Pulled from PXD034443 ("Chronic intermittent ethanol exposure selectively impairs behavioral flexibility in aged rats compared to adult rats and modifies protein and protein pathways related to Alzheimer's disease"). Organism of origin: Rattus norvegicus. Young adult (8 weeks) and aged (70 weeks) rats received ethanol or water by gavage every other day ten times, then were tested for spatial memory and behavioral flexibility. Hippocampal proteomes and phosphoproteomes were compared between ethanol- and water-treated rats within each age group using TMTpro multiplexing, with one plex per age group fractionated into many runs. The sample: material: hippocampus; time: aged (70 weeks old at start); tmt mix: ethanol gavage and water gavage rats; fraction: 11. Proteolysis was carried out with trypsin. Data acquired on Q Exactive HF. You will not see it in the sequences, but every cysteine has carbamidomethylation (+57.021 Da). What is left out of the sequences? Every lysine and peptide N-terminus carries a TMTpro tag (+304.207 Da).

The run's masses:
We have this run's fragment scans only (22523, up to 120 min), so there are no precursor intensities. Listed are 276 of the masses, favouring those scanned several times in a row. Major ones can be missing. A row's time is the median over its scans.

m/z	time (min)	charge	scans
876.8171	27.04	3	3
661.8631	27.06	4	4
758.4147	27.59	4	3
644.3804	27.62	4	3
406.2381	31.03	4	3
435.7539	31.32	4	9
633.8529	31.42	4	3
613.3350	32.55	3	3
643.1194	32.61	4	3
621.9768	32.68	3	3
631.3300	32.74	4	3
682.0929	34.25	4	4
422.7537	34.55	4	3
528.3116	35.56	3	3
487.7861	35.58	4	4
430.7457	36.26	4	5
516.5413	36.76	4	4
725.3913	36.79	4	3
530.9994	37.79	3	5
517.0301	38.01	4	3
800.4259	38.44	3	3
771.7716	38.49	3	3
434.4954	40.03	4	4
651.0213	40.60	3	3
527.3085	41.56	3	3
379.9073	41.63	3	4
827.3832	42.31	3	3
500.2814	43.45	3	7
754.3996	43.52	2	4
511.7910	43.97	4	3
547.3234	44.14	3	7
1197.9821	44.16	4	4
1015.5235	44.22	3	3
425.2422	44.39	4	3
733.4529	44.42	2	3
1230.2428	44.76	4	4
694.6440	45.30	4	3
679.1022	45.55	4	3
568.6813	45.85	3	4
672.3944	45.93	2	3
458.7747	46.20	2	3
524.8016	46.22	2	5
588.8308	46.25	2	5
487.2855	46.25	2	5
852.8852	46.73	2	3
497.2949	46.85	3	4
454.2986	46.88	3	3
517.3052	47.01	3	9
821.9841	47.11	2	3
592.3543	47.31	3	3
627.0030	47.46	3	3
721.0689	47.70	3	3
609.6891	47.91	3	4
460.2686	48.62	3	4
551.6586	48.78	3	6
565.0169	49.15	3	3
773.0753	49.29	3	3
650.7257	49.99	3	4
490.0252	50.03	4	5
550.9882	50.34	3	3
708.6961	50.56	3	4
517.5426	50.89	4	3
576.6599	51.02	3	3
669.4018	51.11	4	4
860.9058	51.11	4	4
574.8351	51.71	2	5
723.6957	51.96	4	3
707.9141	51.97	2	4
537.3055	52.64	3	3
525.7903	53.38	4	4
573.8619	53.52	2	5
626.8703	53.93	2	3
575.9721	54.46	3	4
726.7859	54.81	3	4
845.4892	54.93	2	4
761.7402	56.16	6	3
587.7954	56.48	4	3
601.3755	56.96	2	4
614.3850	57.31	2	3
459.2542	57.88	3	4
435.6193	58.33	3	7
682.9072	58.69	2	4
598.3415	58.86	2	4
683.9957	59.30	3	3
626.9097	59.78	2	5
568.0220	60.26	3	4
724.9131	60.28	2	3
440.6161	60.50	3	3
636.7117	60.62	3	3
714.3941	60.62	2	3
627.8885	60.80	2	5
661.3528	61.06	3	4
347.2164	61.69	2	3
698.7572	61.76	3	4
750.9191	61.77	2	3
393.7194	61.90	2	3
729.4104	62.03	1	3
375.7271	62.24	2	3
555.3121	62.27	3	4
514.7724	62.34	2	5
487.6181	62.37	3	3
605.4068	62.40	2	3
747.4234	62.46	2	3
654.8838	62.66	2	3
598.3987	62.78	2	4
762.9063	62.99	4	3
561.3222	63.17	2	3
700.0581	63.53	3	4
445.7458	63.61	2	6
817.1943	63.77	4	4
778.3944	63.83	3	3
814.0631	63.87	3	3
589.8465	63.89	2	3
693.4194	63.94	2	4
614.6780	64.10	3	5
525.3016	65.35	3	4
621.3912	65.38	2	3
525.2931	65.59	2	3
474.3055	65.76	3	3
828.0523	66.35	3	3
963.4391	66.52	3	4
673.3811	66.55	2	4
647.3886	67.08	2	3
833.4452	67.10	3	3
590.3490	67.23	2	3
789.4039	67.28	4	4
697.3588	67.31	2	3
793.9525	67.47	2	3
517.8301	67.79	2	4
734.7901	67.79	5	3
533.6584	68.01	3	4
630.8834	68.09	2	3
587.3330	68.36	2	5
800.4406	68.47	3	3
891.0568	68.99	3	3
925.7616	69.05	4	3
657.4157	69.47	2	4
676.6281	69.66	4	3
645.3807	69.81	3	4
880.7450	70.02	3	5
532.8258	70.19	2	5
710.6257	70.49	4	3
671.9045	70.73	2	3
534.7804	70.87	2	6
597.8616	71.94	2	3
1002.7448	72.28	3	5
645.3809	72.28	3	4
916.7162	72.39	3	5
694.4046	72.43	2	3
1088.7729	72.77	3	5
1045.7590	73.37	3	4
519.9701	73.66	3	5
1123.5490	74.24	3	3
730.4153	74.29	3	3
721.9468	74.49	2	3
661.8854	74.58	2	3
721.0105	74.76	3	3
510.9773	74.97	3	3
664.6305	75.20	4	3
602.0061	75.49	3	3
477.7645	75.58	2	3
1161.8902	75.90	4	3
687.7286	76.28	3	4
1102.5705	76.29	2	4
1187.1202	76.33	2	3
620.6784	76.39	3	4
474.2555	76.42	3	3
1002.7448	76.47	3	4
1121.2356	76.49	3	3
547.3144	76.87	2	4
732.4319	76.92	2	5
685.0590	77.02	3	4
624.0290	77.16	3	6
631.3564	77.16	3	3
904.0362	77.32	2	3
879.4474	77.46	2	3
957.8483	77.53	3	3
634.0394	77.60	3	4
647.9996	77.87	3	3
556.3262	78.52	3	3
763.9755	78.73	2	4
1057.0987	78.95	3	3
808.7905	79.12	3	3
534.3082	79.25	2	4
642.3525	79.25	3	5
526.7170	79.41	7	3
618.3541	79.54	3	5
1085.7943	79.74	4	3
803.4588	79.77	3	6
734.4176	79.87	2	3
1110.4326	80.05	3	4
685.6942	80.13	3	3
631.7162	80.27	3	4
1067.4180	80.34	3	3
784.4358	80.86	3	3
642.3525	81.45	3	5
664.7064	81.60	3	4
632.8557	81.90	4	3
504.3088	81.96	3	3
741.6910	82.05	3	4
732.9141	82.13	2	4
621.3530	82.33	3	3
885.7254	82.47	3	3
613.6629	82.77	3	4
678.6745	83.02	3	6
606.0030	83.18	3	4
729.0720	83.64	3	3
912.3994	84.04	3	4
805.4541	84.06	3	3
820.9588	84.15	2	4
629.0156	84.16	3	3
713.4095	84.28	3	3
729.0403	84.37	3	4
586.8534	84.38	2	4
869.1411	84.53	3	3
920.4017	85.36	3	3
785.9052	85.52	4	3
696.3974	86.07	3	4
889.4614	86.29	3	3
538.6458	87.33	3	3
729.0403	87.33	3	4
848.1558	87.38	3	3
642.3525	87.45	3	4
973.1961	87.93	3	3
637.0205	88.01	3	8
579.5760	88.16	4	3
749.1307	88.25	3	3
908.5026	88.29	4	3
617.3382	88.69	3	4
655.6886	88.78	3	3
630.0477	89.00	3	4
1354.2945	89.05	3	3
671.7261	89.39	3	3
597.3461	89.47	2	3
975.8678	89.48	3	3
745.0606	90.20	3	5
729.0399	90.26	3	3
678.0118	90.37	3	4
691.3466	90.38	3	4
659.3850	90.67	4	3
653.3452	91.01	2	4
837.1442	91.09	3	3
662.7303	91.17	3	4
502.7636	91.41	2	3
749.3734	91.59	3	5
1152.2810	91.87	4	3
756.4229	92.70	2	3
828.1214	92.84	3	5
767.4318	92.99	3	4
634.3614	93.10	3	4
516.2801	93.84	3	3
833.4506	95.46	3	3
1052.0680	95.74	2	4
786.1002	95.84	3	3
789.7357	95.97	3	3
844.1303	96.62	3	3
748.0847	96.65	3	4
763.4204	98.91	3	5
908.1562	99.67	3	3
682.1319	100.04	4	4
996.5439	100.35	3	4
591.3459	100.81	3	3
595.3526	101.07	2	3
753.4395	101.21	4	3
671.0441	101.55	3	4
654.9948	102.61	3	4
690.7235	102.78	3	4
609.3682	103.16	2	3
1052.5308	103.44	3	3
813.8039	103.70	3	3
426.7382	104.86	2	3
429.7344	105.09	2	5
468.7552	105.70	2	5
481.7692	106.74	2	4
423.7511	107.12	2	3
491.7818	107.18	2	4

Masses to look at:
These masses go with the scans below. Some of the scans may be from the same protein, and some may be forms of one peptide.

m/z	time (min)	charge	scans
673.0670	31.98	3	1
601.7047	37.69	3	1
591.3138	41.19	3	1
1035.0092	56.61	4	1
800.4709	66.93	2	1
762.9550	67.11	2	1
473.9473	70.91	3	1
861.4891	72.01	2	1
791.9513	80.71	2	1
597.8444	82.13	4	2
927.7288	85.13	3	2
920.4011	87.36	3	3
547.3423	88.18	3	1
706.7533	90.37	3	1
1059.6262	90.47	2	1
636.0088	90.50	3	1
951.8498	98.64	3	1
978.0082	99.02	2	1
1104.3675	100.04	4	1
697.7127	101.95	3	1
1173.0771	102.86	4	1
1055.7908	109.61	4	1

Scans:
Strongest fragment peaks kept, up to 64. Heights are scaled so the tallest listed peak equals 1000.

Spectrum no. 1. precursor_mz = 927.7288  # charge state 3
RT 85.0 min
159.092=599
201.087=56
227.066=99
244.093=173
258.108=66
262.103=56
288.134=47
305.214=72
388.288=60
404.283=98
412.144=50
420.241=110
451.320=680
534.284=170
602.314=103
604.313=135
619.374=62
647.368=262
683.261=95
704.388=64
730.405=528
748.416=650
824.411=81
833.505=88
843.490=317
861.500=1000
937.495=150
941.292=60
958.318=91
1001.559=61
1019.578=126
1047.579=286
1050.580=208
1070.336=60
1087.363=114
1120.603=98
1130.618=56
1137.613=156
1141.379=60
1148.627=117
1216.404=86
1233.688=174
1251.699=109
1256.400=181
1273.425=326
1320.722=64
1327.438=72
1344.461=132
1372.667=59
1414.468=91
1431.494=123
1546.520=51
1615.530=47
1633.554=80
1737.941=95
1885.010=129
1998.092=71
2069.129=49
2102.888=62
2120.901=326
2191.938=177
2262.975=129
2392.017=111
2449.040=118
Leading candidate: unidentified

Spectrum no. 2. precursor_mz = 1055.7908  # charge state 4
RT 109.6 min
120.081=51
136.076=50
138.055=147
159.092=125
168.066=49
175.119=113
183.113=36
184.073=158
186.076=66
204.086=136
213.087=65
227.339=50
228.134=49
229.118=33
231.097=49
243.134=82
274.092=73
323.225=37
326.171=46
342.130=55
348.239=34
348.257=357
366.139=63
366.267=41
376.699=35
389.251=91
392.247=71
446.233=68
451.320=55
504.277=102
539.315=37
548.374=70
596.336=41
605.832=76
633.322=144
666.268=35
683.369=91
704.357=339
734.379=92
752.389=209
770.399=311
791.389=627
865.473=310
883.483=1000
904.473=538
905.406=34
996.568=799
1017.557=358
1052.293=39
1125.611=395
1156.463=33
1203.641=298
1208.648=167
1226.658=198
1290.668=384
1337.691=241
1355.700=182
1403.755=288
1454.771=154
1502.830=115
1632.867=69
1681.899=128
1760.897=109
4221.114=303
Leading candidate: SFGSSLIETEVNLDSYQTALEEVLSWLLSAEDTLR
Certainty: almost certain
From: Dystrophin (Dmd, P11530)
Peak identities:
  883.483 b6
  996.568 b7
  791.389 y7
  904.473 y8
  1125.611 b8
  1290.668 y11
  1017.557 y9
  704.357 y6
  770.399 b5
  865.473 b6-H2O
  1203.641 y10
  1403.755 y12
  1337.691 b10-H2O
  752.389 b5-H2O
  1226.658 b9
  1355.700 b10
  1208.648 b9-H2O
  1454.771 b11
  633.322 y5
  1681.899 b13
  159.092 imm. W
  1502.830 y13
  175.119 y1
  1760.897 y15
  504.277 y4
  683.369 b4
  389.251 y3
  243.134 internal IE
  392.247 b1
  213.087 internal ET-H2O
  120.081 imm. F
  136.076 imm. Y
  231.097 internal ET
  228.134 internal NL
  596.336 b3
  539.315 b2
  229.118 internal EV

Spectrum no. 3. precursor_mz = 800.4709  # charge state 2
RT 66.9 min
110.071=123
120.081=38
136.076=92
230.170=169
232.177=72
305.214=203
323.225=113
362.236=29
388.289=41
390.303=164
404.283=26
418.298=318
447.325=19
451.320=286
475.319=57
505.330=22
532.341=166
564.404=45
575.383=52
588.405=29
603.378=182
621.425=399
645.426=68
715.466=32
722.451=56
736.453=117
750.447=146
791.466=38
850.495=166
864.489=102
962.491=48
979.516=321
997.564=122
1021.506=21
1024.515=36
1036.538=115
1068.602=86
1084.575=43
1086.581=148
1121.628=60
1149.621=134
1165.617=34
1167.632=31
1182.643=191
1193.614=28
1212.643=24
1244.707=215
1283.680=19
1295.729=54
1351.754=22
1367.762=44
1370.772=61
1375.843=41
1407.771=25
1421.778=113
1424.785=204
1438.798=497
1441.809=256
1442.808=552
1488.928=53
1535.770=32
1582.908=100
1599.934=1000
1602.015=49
Leading candidate: INAFNDGLK
Certainty: almost certain
From: Hemoglobin subunit beta-1 (Hbb, P02091) (or a close relative)
Peak identities:
  1599.934 prec
  621.425 y3
  979.516 b6
  418.298 b1
  451.320 y1
  305.214 whole tag
  1182.643 y8
  603.378 b3
  532.341 b2
  850.495 y5
  390.303 a1
  750.447 b4
  1149.621 b8
  997.564 y6
  736.453 y4
  1036.538 b7
  864.489 b5
  1068.602 y7
  1121.628 a8
  722.451 a4
  575.383 a3
  962.491 b6-NH3
  564.404 y2
  120.081 imm. F
  791.466 prec-H2O²⁺
  1165.617 y8-NH3

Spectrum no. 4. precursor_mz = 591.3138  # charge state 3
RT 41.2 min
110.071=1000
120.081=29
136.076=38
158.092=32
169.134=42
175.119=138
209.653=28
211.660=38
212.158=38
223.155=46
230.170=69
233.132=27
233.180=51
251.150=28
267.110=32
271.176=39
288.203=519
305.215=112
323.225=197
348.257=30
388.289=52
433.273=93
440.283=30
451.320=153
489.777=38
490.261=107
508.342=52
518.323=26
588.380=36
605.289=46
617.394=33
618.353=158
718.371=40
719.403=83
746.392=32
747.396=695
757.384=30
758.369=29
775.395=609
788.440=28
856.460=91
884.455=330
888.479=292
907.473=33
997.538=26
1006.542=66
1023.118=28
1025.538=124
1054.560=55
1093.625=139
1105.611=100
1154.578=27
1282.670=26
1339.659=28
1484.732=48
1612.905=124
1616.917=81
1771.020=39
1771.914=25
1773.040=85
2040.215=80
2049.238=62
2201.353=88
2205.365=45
Leading candidate: QNAEHIGLDSDLR
Certainty: almost certain
From: DENN domain containing 5B (Dennd5b, A0A8I5ZYN4)
Peak identities:
  110.071 imm. H
  747.396 b4
  775.395 y7
  288.203 y2
  884.455 b5
  888.479 y8
  618.353 b3
  175.119 y1
  1025.538 y9
  305.215 whole tag
  490.261 y4
  433.273 b1
  856.460 a5
  719.403 a4
  1054.560 b7
  1484.732 b11
  223.155 internal HI-CO
  605.289 y5
  718.371 y6
  271.176 y2-NH3
  267.110 internal EH
  158.092 y1-NH3
  757.384 y7-H2O
  758.369 y7-NH3
  251.150 internal HI
  1339.659 y12
  1154.578 y10
  997.538 b6
  1282.670 b9

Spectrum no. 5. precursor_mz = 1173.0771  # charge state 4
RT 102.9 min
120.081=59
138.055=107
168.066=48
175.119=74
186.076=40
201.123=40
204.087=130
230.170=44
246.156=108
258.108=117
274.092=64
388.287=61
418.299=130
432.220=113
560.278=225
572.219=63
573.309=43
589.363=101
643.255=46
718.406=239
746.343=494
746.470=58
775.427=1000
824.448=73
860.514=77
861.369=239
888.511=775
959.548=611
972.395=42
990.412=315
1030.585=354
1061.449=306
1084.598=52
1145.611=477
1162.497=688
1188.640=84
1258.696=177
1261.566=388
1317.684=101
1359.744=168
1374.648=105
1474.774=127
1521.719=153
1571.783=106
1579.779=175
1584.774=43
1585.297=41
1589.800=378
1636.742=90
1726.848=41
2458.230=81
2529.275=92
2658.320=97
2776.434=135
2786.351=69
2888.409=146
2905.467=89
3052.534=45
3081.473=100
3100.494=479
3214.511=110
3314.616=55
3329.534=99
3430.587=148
Leading candidate: IGNEGLAADLTDDPDTEEALKEFDFLVTAEDGEGAGEAR
Certainty: almost certain
From: Striatin-3 (Strn3, P58405)
Peak identities:
  775.427 b5
  888.511 b6
  1162.497 y12
  959.548 b7
  746.343 y8
  3100.494 y26
  1145.611 b9
  1261.566 y13
  1589.800 b13
  1030.585 b8
  990.412 y10
  1061.449 y11
  718.406 b4
  861.369 y9
  560.278 y6
  1258.696 b10
  1359.744 b11
  1521.719 y15
  2888.409 y24
  418.299 b1
  1474.774 b12
  258.108 internal AAD
  432.220 y4
  246.156 y2
  1571.783 b13-H2O
  1374.648 y14
  589.363 b3
  2658.320 y22
  2529.275 y21
  1636.742 y16
  2458.230 y20
  860.514 a6
  175.119 y1
  824.448 internal KEFD
  572.219 internal PDTEE
  120.081 imm. F
  746.470 internal EALK
  643.255 internal PDTEEA
  972.395 y10-H2O
  201.123 internal VT

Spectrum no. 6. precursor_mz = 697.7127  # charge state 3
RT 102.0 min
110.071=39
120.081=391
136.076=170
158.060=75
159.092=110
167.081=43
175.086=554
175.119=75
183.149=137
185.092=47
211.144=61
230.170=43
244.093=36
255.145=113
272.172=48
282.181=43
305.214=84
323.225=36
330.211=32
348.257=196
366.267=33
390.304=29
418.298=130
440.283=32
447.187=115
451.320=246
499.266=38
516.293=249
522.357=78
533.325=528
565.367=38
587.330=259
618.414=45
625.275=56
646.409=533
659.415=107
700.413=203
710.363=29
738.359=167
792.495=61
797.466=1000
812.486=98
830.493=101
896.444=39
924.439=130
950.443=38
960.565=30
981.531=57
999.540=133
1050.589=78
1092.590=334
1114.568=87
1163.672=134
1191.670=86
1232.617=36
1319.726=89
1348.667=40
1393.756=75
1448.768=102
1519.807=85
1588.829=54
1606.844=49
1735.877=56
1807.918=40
Leading candidate: IDIPSFDW[Oxidation]PIAPFPR
Certainty: highly likely
From: 4-aminobutyrate aminotransferase, mitochondrial (Abat, P50554)
Peak identities:
  797.466 y7
  646.409 b3
  533.325 b2
  120.081 imm. F
  1092.590 b7
  587.330 y5
  516.293 y4
  700.413 y6
  183.149 internal IP-CO
  999.540 y8
  418.298 b1
  447.187 internal PSFD
  255.145 y2-NH3
  159.092 imm. W
  830.493 b5
  812.486 b5-H2O
  1114.568 y9
  305.214 whole tag
  175.119 y1
  211.144 internal IP
  272.172 y2
  185.092 internal PS
  618.414 a3
  167.081 internal PS-H2O
  282.181 internal PIA
  1348.667 y11
  499.266 y4-NH3
  390.304 a1

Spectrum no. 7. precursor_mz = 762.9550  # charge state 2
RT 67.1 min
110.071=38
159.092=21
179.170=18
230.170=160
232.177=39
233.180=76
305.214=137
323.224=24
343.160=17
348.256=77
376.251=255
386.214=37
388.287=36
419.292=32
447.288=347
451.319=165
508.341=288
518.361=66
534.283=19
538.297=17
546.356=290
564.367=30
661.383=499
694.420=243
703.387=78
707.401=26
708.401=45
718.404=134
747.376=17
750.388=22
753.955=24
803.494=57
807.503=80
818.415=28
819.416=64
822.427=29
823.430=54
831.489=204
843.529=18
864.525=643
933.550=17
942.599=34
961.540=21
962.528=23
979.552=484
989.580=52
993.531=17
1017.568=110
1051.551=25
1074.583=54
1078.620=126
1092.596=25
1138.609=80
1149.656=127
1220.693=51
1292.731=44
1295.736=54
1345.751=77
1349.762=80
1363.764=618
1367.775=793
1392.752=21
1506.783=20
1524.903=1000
Leading candidate: AAVN[Deamidated]GLWGK
Certainty: almost certain
From: Hemoglobin subunit beta-1 (Hbb, P02091) (or a close relative)
Peak identities:
  1524.903 prec
  864.525 y5
  661.383 b4
  979.552 y6
  447.288 b2
  546.356 b3
  508.341 y2
  376.251 b1
  694.420 y3
  831.489 b6
  451.319 y1
  305.214 whole tag
  718.404 b5
  1149.656 y8
  1078.620 y7
  1017.568 b7
  807.503 y4
  348.256 a1
  518.361 a3
  803.494 a6
  1074.583 b8
  419.292 a2
  753.955 prec-H2O²⁺
  962.528 y6-NH3
  159.092 imm. W
  343.160 internal AVN[Deamidated]G

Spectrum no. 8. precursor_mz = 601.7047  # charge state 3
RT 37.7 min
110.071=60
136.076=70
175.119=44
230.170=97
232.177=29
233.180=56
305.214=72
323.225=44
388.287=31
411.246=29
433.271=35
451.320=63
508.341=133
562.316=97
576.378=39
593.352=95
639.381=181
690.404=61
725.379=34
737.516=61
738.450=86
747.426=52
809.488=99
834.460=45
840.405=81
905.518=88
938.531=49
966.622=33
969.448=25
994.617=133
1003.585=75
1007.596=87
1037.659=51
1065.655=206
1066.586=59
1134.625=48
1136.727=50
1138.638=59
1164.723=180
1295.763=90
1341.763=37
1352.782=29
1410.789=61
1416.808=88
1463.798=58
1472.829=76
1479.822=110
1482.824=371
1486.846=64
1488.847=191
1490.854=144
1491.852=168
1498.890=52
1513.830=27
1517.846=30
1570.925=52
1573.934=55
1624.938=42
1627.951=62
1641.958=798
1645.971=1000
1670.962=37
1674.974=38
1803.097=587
Leading candidate: KQEAVMGK
Certainty: almost certain
From: TNF receptor-associated factor (Traf3, A0A0G2K7X2)
Peak identities:
  1803.097 prec
  1065.655 b4
  639.381 y3
  1164.723 b5
  994.617 b3
  508.341 y2
  809.488 y5
  1295.763 b6
  738.450 y4
  305.214 whole tag
  451.320 y1
  737.516 b1
  1066.586 y7
  1037.659 a4
  1136.727 a5
  938.531 y6
  966.622 a3
  1352.782 b7

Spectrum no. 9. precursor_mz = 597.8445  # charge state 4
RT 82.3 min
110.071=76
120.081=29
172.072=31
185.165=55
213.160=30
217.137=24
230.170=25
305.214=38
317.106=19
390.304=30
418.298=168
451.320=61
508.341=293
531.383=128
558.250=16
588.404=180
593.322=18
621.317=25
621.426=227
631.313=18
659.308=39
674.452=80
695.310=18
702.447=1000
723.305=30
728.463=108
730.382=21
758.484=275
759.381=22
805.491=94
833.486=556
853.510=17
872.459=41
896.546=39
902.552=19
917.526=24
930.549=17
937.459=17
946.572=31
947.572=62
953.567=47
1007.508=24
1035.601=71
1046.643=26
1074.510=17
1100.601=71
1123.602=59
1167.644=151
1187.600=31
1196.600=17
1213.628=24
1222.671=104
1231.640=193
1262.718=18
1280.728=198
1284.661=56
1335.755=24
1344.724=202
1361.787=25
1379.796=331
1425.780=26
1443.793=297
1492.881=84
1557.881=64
Leading candidate: LLGNMIVIM[Oxidation]MGHHLGK
Certainty: about even
Other possibilities: LLGNMIVIMM[Oxidation]GHHLGK, about even
From: a variant or close relative of Hemoglobin subunit beta-1 (Hbb, P02091)
Peak identities, assuming the first:
  702.447 b4
  833.486 b5
  508.341 y2
  758.484 y4
  621.426 y3
  588.404 b3
  418.298 b1
  531.383 b2
  805.491 a5
  674.452 a4
  110.071 imm. H
  451.320 y1
  185.165 internal IV-CO
  305.214 whole tag
  946.572 b6
  172.072 internal GN
  213.160 internal IV
  390.304 a1

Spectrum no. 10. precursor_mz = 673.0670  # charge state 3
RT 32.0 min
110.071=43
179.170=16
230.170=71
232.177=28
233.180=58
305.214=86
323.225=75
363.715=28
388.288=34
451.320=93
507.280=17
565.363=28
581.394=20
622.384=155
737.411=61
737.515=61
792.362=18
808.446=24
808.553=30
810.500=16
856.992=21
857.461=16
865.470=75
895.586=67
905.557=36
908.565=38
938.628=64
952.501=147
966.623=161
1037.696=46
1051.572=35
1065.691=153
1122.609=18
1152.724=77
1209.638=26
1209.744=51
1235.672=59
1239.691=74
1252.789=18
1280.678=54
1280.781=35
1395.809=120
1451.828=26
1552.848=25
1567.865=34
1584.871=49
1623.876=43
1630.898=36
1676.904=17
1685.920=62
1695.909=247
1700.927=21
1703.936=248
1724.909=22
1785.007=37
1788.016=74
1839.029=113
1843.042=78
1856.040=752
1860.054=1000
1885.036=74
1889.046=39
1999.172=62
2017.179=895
Leading candidate: KASAVSGADGNK
Certainty: almost certain
From: O-phosphoseryl-tRNA(Sec) selenium transferase (Sepsecs, A6IJH3)
Peak identities:
  2017.179 prec
  966.623 b4
  622.384 y3
  1065.691 b5
  952.501 y7
  1395.809 b9
  451.320 y1
  305.214 whole tag
  1152.724 b6
  865.470 y6
  895.586 b3
  938.628 a4
  737.515 b1
  737.411 y4
  1280.678 y11
  1209.744 b7
  1037.696 a5
  1280.781 b8
  1051.572 y8
  808.553 b2
  565.363 y2
  1209.638 y10
  808.446 y5
  1252.789 a8
  1122.609 y9

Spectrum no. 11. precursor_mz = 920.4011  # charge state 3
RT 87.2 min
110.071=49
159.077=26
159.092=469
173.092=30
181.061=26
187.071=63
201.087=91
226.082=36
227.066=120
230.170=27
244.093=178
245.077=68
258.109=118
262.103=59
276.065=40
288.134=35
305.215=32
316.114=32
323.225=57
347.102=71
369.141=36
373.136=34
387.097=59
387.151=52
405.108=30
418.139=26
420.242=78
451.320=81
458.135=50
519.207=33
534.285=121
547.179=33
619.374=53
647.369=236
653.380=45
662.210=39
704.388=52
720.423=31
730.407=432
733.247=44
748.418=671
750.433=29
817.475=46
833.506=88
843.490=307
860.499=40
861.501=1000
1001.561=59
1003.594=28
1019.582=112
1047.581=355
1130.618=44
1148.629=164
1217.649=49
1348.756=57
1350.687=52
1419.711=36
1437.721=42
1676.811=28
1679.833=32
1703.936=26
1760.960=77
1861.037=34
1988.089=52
Leading candidate: DNLTLWTSDSAGEECDAAEGAEN
Certainty: almost certain
From: 14-3-3 protein theta (Ywhaq, P68255)
Peak identities:
  861.501 b5
  748.418 b4
  159.092 imm. W
  730.407 b4-H2O
  1047.581 b6
  843.490 b5-H2O
  647.369 b3
  244.093 y2-H2O
  1148.629 b7
  534.285 b2
  258.109 internal AGE
  1019.582 a6
  201.087 internal AE
  833.506 a5
  420.242 b1
  347.102 internal CDA
  245.077 y2-NH3
  187.071 internal GE
  262.103 y2
  387.097 internal ECD-H2O
  619.374 a3
  387.151 internal AGEE
  1350.687 b9
  1217.649 b8-H2O
  1130.618 b7-H2O
  1437.721 b10
  276.065 internal CD
  1419.711 b10-H2O
  288.134 internal WT
  373.136 y4-NH3
  519.207 y5
  316.114 y3-NH3
  305.215 whole tag
  720.423 a4
  173.092 internal AE-CO
  405.108 internal ECD
  1676.811 b13-H2O
  159.077 internal SA
  418.139 internal CDAA

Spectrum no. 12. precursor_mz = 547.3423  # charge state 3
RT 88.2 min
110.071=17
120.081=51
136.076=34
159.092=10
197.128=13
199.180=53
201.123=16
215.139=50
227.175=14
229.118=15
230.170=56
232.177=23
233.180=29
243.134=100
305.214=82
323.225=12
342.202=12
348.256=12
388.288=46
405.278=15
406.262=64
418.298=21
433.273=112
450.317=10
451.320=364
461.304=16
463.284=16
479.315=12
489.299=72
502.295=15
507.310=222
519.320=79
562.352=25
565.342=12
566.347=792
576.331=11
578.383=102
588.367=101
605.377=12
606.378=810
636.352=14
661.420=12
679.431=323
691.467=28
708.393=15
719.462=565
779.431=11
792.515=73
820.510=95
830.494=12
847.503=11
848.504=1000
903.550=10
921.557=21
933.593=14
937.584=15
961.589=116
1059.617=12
Leading candidate: TTVLELLDK
Certainty: almost certain
From: 14-3-3 protein theta (Ywhaq, P68255)
Peak identities:
  848.504 b5
  606.378 b3
  566.347 y2
  719.462 b4
  451.320 y1
  679.431 y3
  507.310 b2
  961.589 b6
  578.383 a3
  588.367 b3-H2O
  243.134 internal LE
  820.510 prec²⁺
  305.214 whole tag
  792.515 y4
  489.299 b2-H2O
  406.262 b1
  199.180 internal LL-CO
  215.139 internal LE-CO
  691.467 a4
  921.557 y5
  201.123 internal TV
  229.118 internal LD
  933.593 a6
  227.175 internal LL
  342.202 internal VLE
  479.315 a2
  830.494 b5-H2O
  661.420 y3-H2O
  903.550 y5-H2O

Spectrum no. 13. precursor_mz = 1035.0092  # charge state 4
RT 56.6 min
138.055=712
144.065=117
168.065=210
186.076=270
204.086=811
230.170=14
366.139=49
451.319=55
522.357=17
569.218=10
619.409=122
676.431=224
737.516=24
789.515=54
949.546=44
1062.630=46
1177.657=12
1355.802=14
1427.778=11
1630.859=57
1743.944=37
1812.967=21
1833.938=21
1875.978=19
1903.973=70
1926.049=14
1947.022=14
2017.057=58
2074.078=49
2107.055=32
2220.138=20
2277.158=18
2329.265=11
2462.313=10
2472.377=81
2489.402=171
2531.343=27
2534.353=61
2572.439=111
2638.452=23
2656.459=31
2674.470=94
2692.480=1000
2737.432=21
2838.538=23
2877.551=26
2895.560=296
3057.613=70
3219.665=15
Leading candidate: KN[Glycan:HexNAc5Hex3Fuc1]STLCDLCIGPAK
Certainty: highly likely
From: Serotransferrin (Tf, P12346)
Peak identities:
  2692.480 Y1
  204.086 oxonium HexNAc
  138.055 oxonium HexNAc fragment
  2895.560 Y2
  186.076 oxonium HexNAc-H2O
  676.431 y4
  168.065 oxonium HexNAc-2H2O
  2489.402 Y0
  619.409 y3
  144.065 oxonium HexNAc fragment
  3057.613 Y3
  451.319 y1
  789.515 y5
  366.139 oxonium HexHexNAc
  1062.630 y7
  949.546 y6
  737.516 b1
  2838.538 Y1+Fuc
  522.357 y2
  3219.665 Y4
  1177.657 y8
  1427.778 b7

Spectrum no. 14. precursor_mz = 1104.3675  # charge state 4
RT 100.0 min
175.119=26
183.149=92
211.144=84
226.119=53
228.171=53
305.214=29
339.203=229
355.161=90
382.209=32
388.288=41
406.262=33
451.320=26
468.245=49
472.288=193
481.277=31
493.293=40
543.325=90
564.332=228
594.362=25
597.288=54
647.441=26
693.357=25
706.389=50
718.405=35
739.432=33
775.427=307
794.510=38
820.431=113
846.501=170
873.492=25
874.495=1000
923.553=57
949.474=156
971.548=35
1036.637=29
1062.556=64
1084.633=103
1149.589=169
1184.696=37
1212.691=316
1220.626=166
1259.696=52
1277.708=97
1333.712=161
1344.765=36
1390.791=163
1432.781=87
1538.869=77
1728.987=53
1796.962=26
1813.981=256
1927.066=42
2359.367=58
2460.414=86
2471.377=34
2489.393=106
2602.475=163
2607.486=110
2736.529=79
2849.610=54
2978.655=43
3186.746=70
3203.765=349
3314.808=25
Leading candidate: TLQKWM[Oxidation]AEVDVFLKEEWPALGDAEILK with a sodium ion in place of a proton (+21.982 Da) (unlocalised)
Certainty: less likely
Other possibilities: TLQKW[Oxidation]MAEVDVFLKEEWPALGDAEILK plus a sodium ion in place of a proton (+21.982 Da), site not determined, less likely
From: Dystrophin (Dmd, P11530), if the peptide is right
Peak identities, assuming the first:
  2489.393 y16
  1084.633 b13-H2O²⁺
  1538.869 y11
  1184.696 y8
  2471.377 y16-H2O
  406.262 b1
  305.214 whole tag
  451.320 y1
  1796.962 y13

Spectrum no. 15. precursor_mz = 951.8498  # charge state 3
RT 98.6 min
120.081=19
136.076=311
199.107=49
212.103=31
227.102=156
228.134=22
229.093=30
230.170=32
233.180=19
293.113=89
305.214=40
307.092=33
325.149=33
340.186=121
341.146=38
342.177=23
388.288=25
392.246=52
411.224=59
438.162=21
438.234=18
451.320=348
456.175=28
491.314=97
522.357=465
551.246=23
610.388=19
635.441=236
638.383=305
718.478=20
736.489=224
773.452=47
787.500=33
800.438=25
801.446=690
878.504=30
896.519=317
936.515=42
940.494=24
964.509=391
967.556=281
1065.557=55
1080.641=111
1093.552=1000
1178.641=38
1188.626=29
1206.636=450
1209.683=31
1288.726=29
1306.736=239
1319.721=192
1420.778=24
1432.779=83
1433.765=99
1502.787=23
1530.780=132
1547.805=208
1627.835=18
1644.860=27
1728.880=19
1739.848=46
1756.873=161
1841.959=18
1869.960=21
Leading candidate: SVFYYEILNNPELACTLAK
Certainty: almost certain
From: 14-3-3 protein theta (Ywhaq, P68255)
Peak identities:
  1093.552 b6
  801.446 b4
  522.357 y2
  1206.636 b7
  964.509 b5
  451.320 y1
  896.519 y5
  136.076 imm. Y
  638.383 b3
  967.556 y6
  1306.736 y9
  635.441 y3
  736.489 y4
  1547.805 b10
  1319.721 b8
  1756.873 b12-NH3
  227.102 internal PE
  1530.780 b10-NH3
  340.186 internal PEL
  1080.641 y7
  1433.765 b9
  491.314 b2
  293.113 internal YE
  411.224 internal PELA
  1065.557 a6
  392.246 b1
  199.107 internal PE-CO
  773.452 a4
  936.515 y14-H2O²⁺
  305.214 whole tag
  341.146 internal NPE
  1178.641 a7
  212.103 internal NP
  1209.683 y8
  878.504 y5-H2O
  229.093 internal NN
  1188.626 b7-H2O
  1288.726 y9-H2O
  456.175 internal YYE
  1644.860 b11
  1420.778 y10
  342.177 internal LNN
  228.134 internal LN
  1869.960 b13-NH3
  438.162 internal YYE-H2O
  718.478 y4-H2O
  610.388 a3
  120.081 imm. F
  1627.835 b11-NH3

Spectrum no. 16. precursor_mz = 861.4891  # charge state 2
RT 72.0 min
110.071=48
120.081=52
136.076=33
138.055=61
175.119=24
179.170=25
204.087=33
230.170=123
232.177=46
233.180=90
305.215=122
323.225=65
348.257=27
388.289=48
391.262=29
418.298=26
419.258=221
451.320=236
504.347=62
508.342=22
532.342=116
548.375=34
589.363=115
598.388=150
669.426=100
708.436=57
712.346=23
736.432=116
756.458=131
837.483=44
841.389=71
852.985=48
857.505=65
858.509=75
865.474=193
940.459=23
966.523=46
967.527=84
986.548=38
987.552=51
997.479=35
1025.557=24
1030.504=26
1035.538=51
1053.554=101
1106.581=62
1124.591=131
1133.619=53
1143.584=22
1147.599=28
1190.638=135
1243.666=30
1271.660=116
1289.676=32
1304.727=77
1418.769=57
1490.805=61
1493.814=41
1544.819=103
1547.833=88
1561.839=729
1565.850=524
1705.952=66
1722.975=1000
Leading candidate: NLGFETSAFK
Certainty: almost certain
From: Phosphatidylinositol 4-kinase beta (Pi4kb, O08561)
Peak identities:
  451.320 y1
  419.258 b1
  865.474 b5
  598.388 y2
  1190.638 y8
  1124.591 b8
  756.458 y4
  305.215 whole tag
  1271.660 b9
  532.342 b2
  736.432 b4
  589.363 b3
  1053.554 b7
  669.426 y3
  857.505 y5
  504.347 a2
  1106.581 b8-H2O
  708.436 a4
  1133.619 y7
  120.081 imm. F
  1035.538 b7-H2O
  966.523 b6
  837.483 a5
  986.548 y6
  1243.666 a9
  391.262 a1
  1025.557 a7

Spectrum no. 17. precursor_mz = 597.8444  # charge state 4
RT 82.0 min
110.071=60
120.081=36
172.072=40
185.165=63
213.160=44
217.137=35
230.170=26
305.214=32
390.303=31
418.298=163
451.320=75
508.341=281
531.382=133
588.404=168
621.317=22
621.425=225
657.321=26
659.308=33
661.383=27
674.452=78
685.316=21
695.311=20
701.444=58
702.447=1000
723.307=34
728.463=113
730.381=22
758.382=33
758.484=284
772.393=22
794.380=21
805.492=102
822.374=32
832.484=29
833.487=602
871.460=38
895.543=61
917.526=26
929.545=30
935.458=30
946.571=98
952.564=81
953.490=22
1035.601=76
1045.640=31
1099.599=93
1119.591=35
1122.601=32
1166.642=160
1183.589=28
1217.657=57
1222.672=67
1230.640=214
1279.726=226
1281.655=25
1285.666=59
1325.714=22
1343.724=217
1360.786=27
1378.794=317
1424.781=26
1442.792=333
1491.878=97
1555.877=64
Leading candidate: LLGNMIVIMM[Oxidation]GHHLGK
Certainty: highly likely
From: a variant or close relative of Hemoglobin subunit beta-1 (Hbb, P02091)
Peak identities:
  702.447 b4
  833.487 b5
  1442.792 y10
  1378.794 y10-CH4SO
  758.484 y4
  508.341 y2
  1279.726 y9-CH4SO
  621.425 y3
  1343.724 y9
  1230.640 y8
  588.404 b3
  418.298 b1
  1166.642 y8-CH4SO
  531.382 b2
  805.492 a5
  946.571 b6
  1491.878 y11-CH4SO
  1099.599 y7
  952.564 y6
  674.452 a4
  1035.601 y7-CH4SO
  451.320 y1
  1555.877 y11
  185.165 internal IV-CO
  895.543 y5
  110.071 imm. H
  213.160 internal IV
  172.072 internal GN
  305.214 whole tag
  390.303 a1
  1045.640 b7
  929.545 b6-NH3

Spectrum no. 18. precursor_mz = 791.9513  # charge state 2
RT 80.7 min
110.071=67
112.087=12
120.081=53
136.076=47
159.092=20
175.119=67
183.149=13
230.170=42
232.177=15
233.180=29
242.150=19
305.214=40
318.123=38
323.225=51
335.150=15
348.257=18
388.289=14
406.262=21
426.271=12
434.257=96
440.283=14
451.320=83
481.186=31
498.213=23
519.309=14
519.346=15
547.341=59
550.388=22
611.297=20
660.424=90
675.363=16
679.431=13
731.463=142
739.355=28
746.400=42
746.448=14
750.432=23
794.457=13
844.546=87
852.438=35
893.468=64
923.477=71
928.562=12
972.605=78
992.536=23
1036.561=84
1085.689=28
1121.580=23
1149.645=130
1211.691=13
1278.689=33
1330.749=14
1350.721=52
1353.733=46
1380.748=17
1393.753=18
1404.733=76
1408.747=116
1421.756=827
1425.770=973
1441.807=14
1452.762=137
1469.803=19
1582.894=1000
Leading candidate: EILALQIYCR
Certainty: almost certain
From: TNF receptor-associated factor (Traf3, A0A0G2K7X2)
Peak identities:
  1582.894 prec
  731.463 b4
  1149.645 y9
  434.257 b1
  660.424 b3
  844.546 b5
  1036.561 y8
  972.605 b6
  923.477 y7
  175.119 y1
  547.341 b2
  136.076 imm. Y
  305.214 whole tag
  318.123 y2-NH3
  852.438 y6
  481.186 y3-NH3
  739.355 y5
  1085.689 b7
  498.213 y3
  406.262 a1
  611.297 y4
  335.150 y2
  519.346 a2
  426.271 internal LALQ
  112.087 imm. R-NH3

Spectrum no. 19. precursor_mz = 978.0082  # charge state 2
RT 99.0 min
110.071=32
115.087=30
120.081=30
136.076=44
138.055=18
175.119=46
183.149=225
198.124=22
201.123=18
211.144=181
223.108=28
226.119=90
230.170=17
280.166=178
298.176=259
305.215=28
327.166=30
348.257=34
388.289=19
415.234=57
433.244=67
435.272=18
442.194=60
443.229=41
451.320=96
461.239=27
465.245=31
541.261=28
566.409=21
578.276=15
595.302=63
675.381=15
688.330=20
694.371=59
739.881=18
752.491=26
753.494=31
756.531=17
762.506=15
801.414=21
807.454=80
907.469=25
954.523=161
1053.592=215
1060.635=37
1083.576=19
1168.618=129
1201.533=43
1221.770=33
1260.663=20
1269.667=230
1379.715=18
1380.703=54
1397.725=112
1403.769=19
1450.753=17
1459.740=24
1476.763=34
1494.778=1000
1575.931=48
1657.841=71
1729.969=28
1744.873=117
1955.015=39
Leading candidate: none found

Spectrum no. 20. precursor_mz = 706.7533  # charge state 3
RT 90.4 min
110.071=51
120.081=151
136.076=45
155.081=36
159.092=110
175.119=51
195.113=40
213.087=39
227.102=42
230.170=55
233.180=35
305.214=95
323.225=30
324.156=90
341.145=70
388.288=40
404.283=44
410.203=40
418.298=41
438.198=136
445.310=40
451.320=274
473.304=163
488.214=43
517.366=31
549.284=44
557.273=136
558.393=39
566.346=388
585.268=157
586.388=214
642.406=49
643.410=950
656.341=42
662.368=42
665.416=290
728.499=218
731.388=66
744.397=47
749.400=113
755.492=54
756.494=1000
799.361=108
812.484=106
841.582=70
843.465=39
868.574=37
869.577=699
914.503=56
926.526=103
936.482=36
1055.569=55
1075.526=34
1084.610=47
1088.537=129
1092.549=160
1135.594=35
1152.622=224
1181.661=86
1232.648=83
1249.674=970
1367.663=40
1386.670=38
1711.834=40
Leading candidate: PALGILPPENFVDK
Certainty: almost certain
From: 4-aminobutyrate aminotransferase, mitochondrial (Abat, P50554)
Peak identities:
  756.494 b5
  1249.674 y8
  643.410 b4
  869.577 b6
  566.346 y2
  665.416 y3
  451.320 y1
  1152.622 y7
  728.499 a5
  586.388 b3
  473.304 b2
  585.268 internal PPENF
  120.081 imm. F
  438.198 internal PPEN
  812.484 y4
  926.526 y5
  305.214 whole tag
  324.156 internal PPE
  1232.648 y8-NH3
  341.145 internal PEN
  841.582 a6
  1055.569 y6
  488.214 internal PENF
  227.102 internal PE
  195.113 internal PP
  445.310 a2
  558.393 a3
  1135.594 y7-NH3

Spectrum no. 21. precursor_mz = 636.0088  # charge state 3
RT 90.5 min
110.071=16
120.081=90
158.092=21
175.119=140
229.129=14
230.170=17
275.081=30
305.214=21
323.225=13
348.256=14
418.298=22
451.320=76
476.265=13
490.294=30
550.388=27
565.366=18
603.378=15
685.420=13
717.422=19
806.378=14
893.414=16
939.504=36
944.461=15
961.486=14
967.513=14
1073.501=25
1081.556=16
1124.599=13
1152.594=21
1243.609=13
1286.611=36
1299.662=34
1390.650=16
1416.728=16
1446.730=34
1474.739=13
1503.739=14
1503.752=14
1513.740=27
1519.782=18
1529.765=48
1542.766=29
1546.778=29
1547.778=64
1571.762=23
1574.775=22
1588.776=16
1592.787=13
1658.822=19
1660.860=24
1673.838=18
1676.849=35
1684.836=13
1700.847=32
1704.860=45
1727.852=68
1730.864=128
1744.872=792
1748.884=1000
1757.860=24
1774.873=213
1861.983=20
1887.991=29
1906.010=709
Leading candidate: ANINVENAFFTLAR plus a sodium ion in place of a proton (+21.982 Da), site not determined
Certainty: highly likely
From: Ras-related protein Rab-8A (Rab8a, P35280)
Peak identities:
  1906.010 prec
  175.119 y1
  120.081 imm. F
  1547.778 b11
  1529.765 b11-H2O
  939.504 y8
  1286.611 y11-NH3
  1299.662 b9
  1446.730 b10
  490.294 b2
  1513.740 y13-NH3
  1073.501 y9-NH3
  1660.860 b12
  158.092 y1-NH3
  305.214 whole tag
  1152.594 b8
  717.422 b4
  1519.782 a11
  1081.556 b7
  1416.728 y12
  603.378 b3
  348.256 a1
  967.513 b6
  229.129 y2-NH3
  1124.599 a8

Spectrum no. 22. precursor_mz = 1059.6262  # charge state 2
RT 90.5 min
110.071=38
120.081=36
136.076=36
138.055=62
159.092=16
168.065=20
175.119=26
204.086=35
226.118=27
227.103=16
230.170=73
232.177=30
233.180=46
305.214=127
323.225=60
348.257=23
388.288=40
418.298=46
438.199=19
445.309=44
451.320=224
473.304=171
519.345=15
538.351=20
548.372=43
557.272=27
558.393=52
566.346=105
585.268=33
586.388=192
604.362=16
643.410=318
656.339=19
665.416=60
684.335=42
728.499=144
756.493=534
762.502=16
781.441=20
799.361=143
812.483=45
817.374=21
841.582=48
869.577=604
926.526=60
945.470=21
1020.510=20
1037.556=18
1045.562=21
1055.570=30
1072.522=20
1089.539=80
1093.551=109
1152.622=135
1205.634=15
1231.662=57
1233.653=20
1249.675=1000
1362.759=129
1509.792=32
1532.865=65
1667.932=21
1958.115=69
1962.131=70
The same neutral mass as scan 20, in a different charge state and at about the same time. Shared peaks include that scan's y1, y2, y3, y4, y5, y6, y7 and y8.
Leading candidate: PALGILPPENFVDK
Certainty: almost certain
From: 4-aminobutyrate aminotransferase, mitochondrial (Abat, P50554)
Peak identities:
  1249.675 y8
  869.577 b6
  756.493 b5
  643.410 b4
  451.320 y1
  586.388 b3
  473.304 b2
  728.499 a5
  1152.622 y7
  1362.759 y9
  305.214 whole tag
  566.346 y2
  1532.865 y11
  926.526 y5
  665.416 y3
  1231.662 y8-H2O
  558.393 a3
  841.582 a6
  812.483 y4
  445.309 a2
  684.335 internal PPENFV
  120.081 imm. F
  585.268 internal PPENF
  1055.570 y6
  1667.932 b13
  438.199 internal PPEN
  1037.556 y6-H2O
  227.103 internal PE

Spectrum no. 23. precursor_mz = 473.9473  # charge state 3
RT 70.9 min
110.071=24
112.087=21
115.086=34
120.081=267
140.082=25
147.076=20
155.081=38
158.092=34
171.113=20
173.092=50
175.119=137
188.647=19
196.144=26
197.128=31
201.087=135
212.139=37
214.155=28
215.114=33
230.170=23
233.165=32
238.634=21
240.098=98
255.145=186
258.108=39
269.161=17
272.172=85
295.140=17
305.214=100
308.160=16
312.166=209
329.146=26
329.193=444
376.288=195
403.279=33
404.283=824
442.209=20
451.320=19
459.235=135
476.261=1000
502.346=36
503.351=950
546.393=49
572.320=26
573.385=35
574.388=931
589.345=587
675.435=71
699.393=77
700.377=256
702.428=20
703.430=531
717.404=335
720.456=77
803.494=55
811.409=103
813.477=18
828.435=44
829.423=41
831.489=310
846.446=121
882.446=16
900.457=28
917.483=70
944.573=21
Leading candidate: VVAEQLFGPR
Certainty: almost certain
From: Retinaldehyde-binding protein 1 (Rlbp1, A6JC48)
Peak identities:
  476.261 y4
  503.351 b2
  574.388 b3
  404.283 b1
  589.345 y5
  703.430 b4
  329.193 y3
  717.404 y6
  831.489 b5
  120.081 imm. F
  700.377 y6-NH3
  312.166 y3-NH3
  376.288 a1
  255.145 y2-NH3
  175.119 y1
  459.235 y4-NH3
  201.087 internal AE
  846.446 y7
  305.214 whole tag
  240.098 internal EQ-H2O
  272.172 y2
  675.435 a4
  917.483 y8
  803.494 a5
  173.092 internal AE-CO
  546.393 a3
  828.435 y7-H2O
  829.423 y7-NH3
  258.108 internal EQ
  155.081 internal GP
  158.092 y1-NH3
  900.457 y8-NH3
  572.320 y5-NH3
  329.146 internal AEQ
  238.634 y4²⁺
  112.087 imm. R-NH3
  944.573 b6
  171.113 internal VA
  813.477 b5-H2O

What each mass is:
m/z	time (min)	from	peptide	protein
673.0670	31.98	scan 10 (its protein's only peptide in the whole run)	KASAVSGADGNK	Sepsecs (rests on one peptide)
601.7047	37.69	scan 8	KQEAVMGK	Traf3
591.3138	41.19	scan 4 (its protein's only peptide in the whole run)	QNAEHIGLDSDLR	Dennd5b (rests on one peptide)
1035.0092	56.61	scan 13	KN[Glycan:HexNAc5Hex3Fuc1]STLCDLCIGPAK	Tf
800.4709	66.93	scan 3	INAFNDGLK	Hbb (or a close relative)
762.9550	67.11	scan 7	AAVN[Deamidated]GLWGK	Hbb (or a close relative)
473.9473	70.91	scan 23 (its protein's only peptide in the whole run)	VVAEQLFGPR	Rlbp1 (rests on one peptide)
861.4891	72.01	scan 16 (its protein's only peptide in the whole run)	NLGFETSAFK	Pi4kb (rests on one peptide)
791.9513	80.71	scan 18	EILALQIYCR	Traf3
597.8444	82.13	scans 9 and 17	LLGNMIVIMM[Oxidation]GHHLGK	a variant or close relative of Hbb
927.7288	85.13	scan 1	unknown	-
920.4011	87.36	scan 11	DNLTLWTSDSAGEECDAAEGAEN	Ywhaq
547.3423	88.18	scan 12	TTVLELLDK	Ywhaq
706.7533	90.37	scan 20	PALGILPPENFVDK	Abat
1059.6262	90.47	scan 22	PALGILPPENFVDK	Abat
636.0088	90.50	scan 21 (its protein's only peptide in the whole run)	ANINVENAFFTLAR + a sodium ion in place of a proton (+21.982 Da) (site open)	Rab8a (rests on one peptide)
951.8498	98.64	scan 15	SVFYYEILNNPELACTLAK	Ywhaq
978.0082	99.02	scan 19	unknown	-
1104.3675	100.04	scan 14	TLQKWM[Oxidation]AEVDVFLKEEWPALGDAEILK + a sodium ion in place of a proton (+21.982 Da) (site open) (only a guess)	Dmd, if the peptide is right
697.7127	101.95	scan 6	IDIPSFDW[Oxidation]PIAPFPR	Abat
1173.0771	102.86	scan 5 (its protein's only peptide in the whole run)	IGNEGLAADLTDDPDTEEALKEFDFLVTAEDGEGAGEAR	Strn3 (rests on one peptide)
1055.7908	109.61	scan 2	SFGSSLIETEVNLDSYQTALEEVLSWLLSAEDTLR	Dmd

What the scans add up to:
- Scans 3, 7, 9 and 17: 3 peptides of Hemoglobin subunit beta-1 (Hbb, P02091) or of its close relatives.
- Scans 6, 20 and 22: 2 peptides of 4-aminobutyrate aminotransferase, mitochondrial (Abat, P50554). These scans cover residues 129-142 and 236-250 of its 500 residues.
- Scans 8 and 18: 2 peptides of TNF receptor-associated factor (Traf3, A0A0G2K7X2). These scans cover residues 151-160 and 471-478 of its 610 residues.
- Scans 11, 12 and 15: 3 peptides of 14-3-3 protein theta (Ywhaq, P68255). These scans cover residues 95-103, 175-193 and 223-245 of its 245 residues.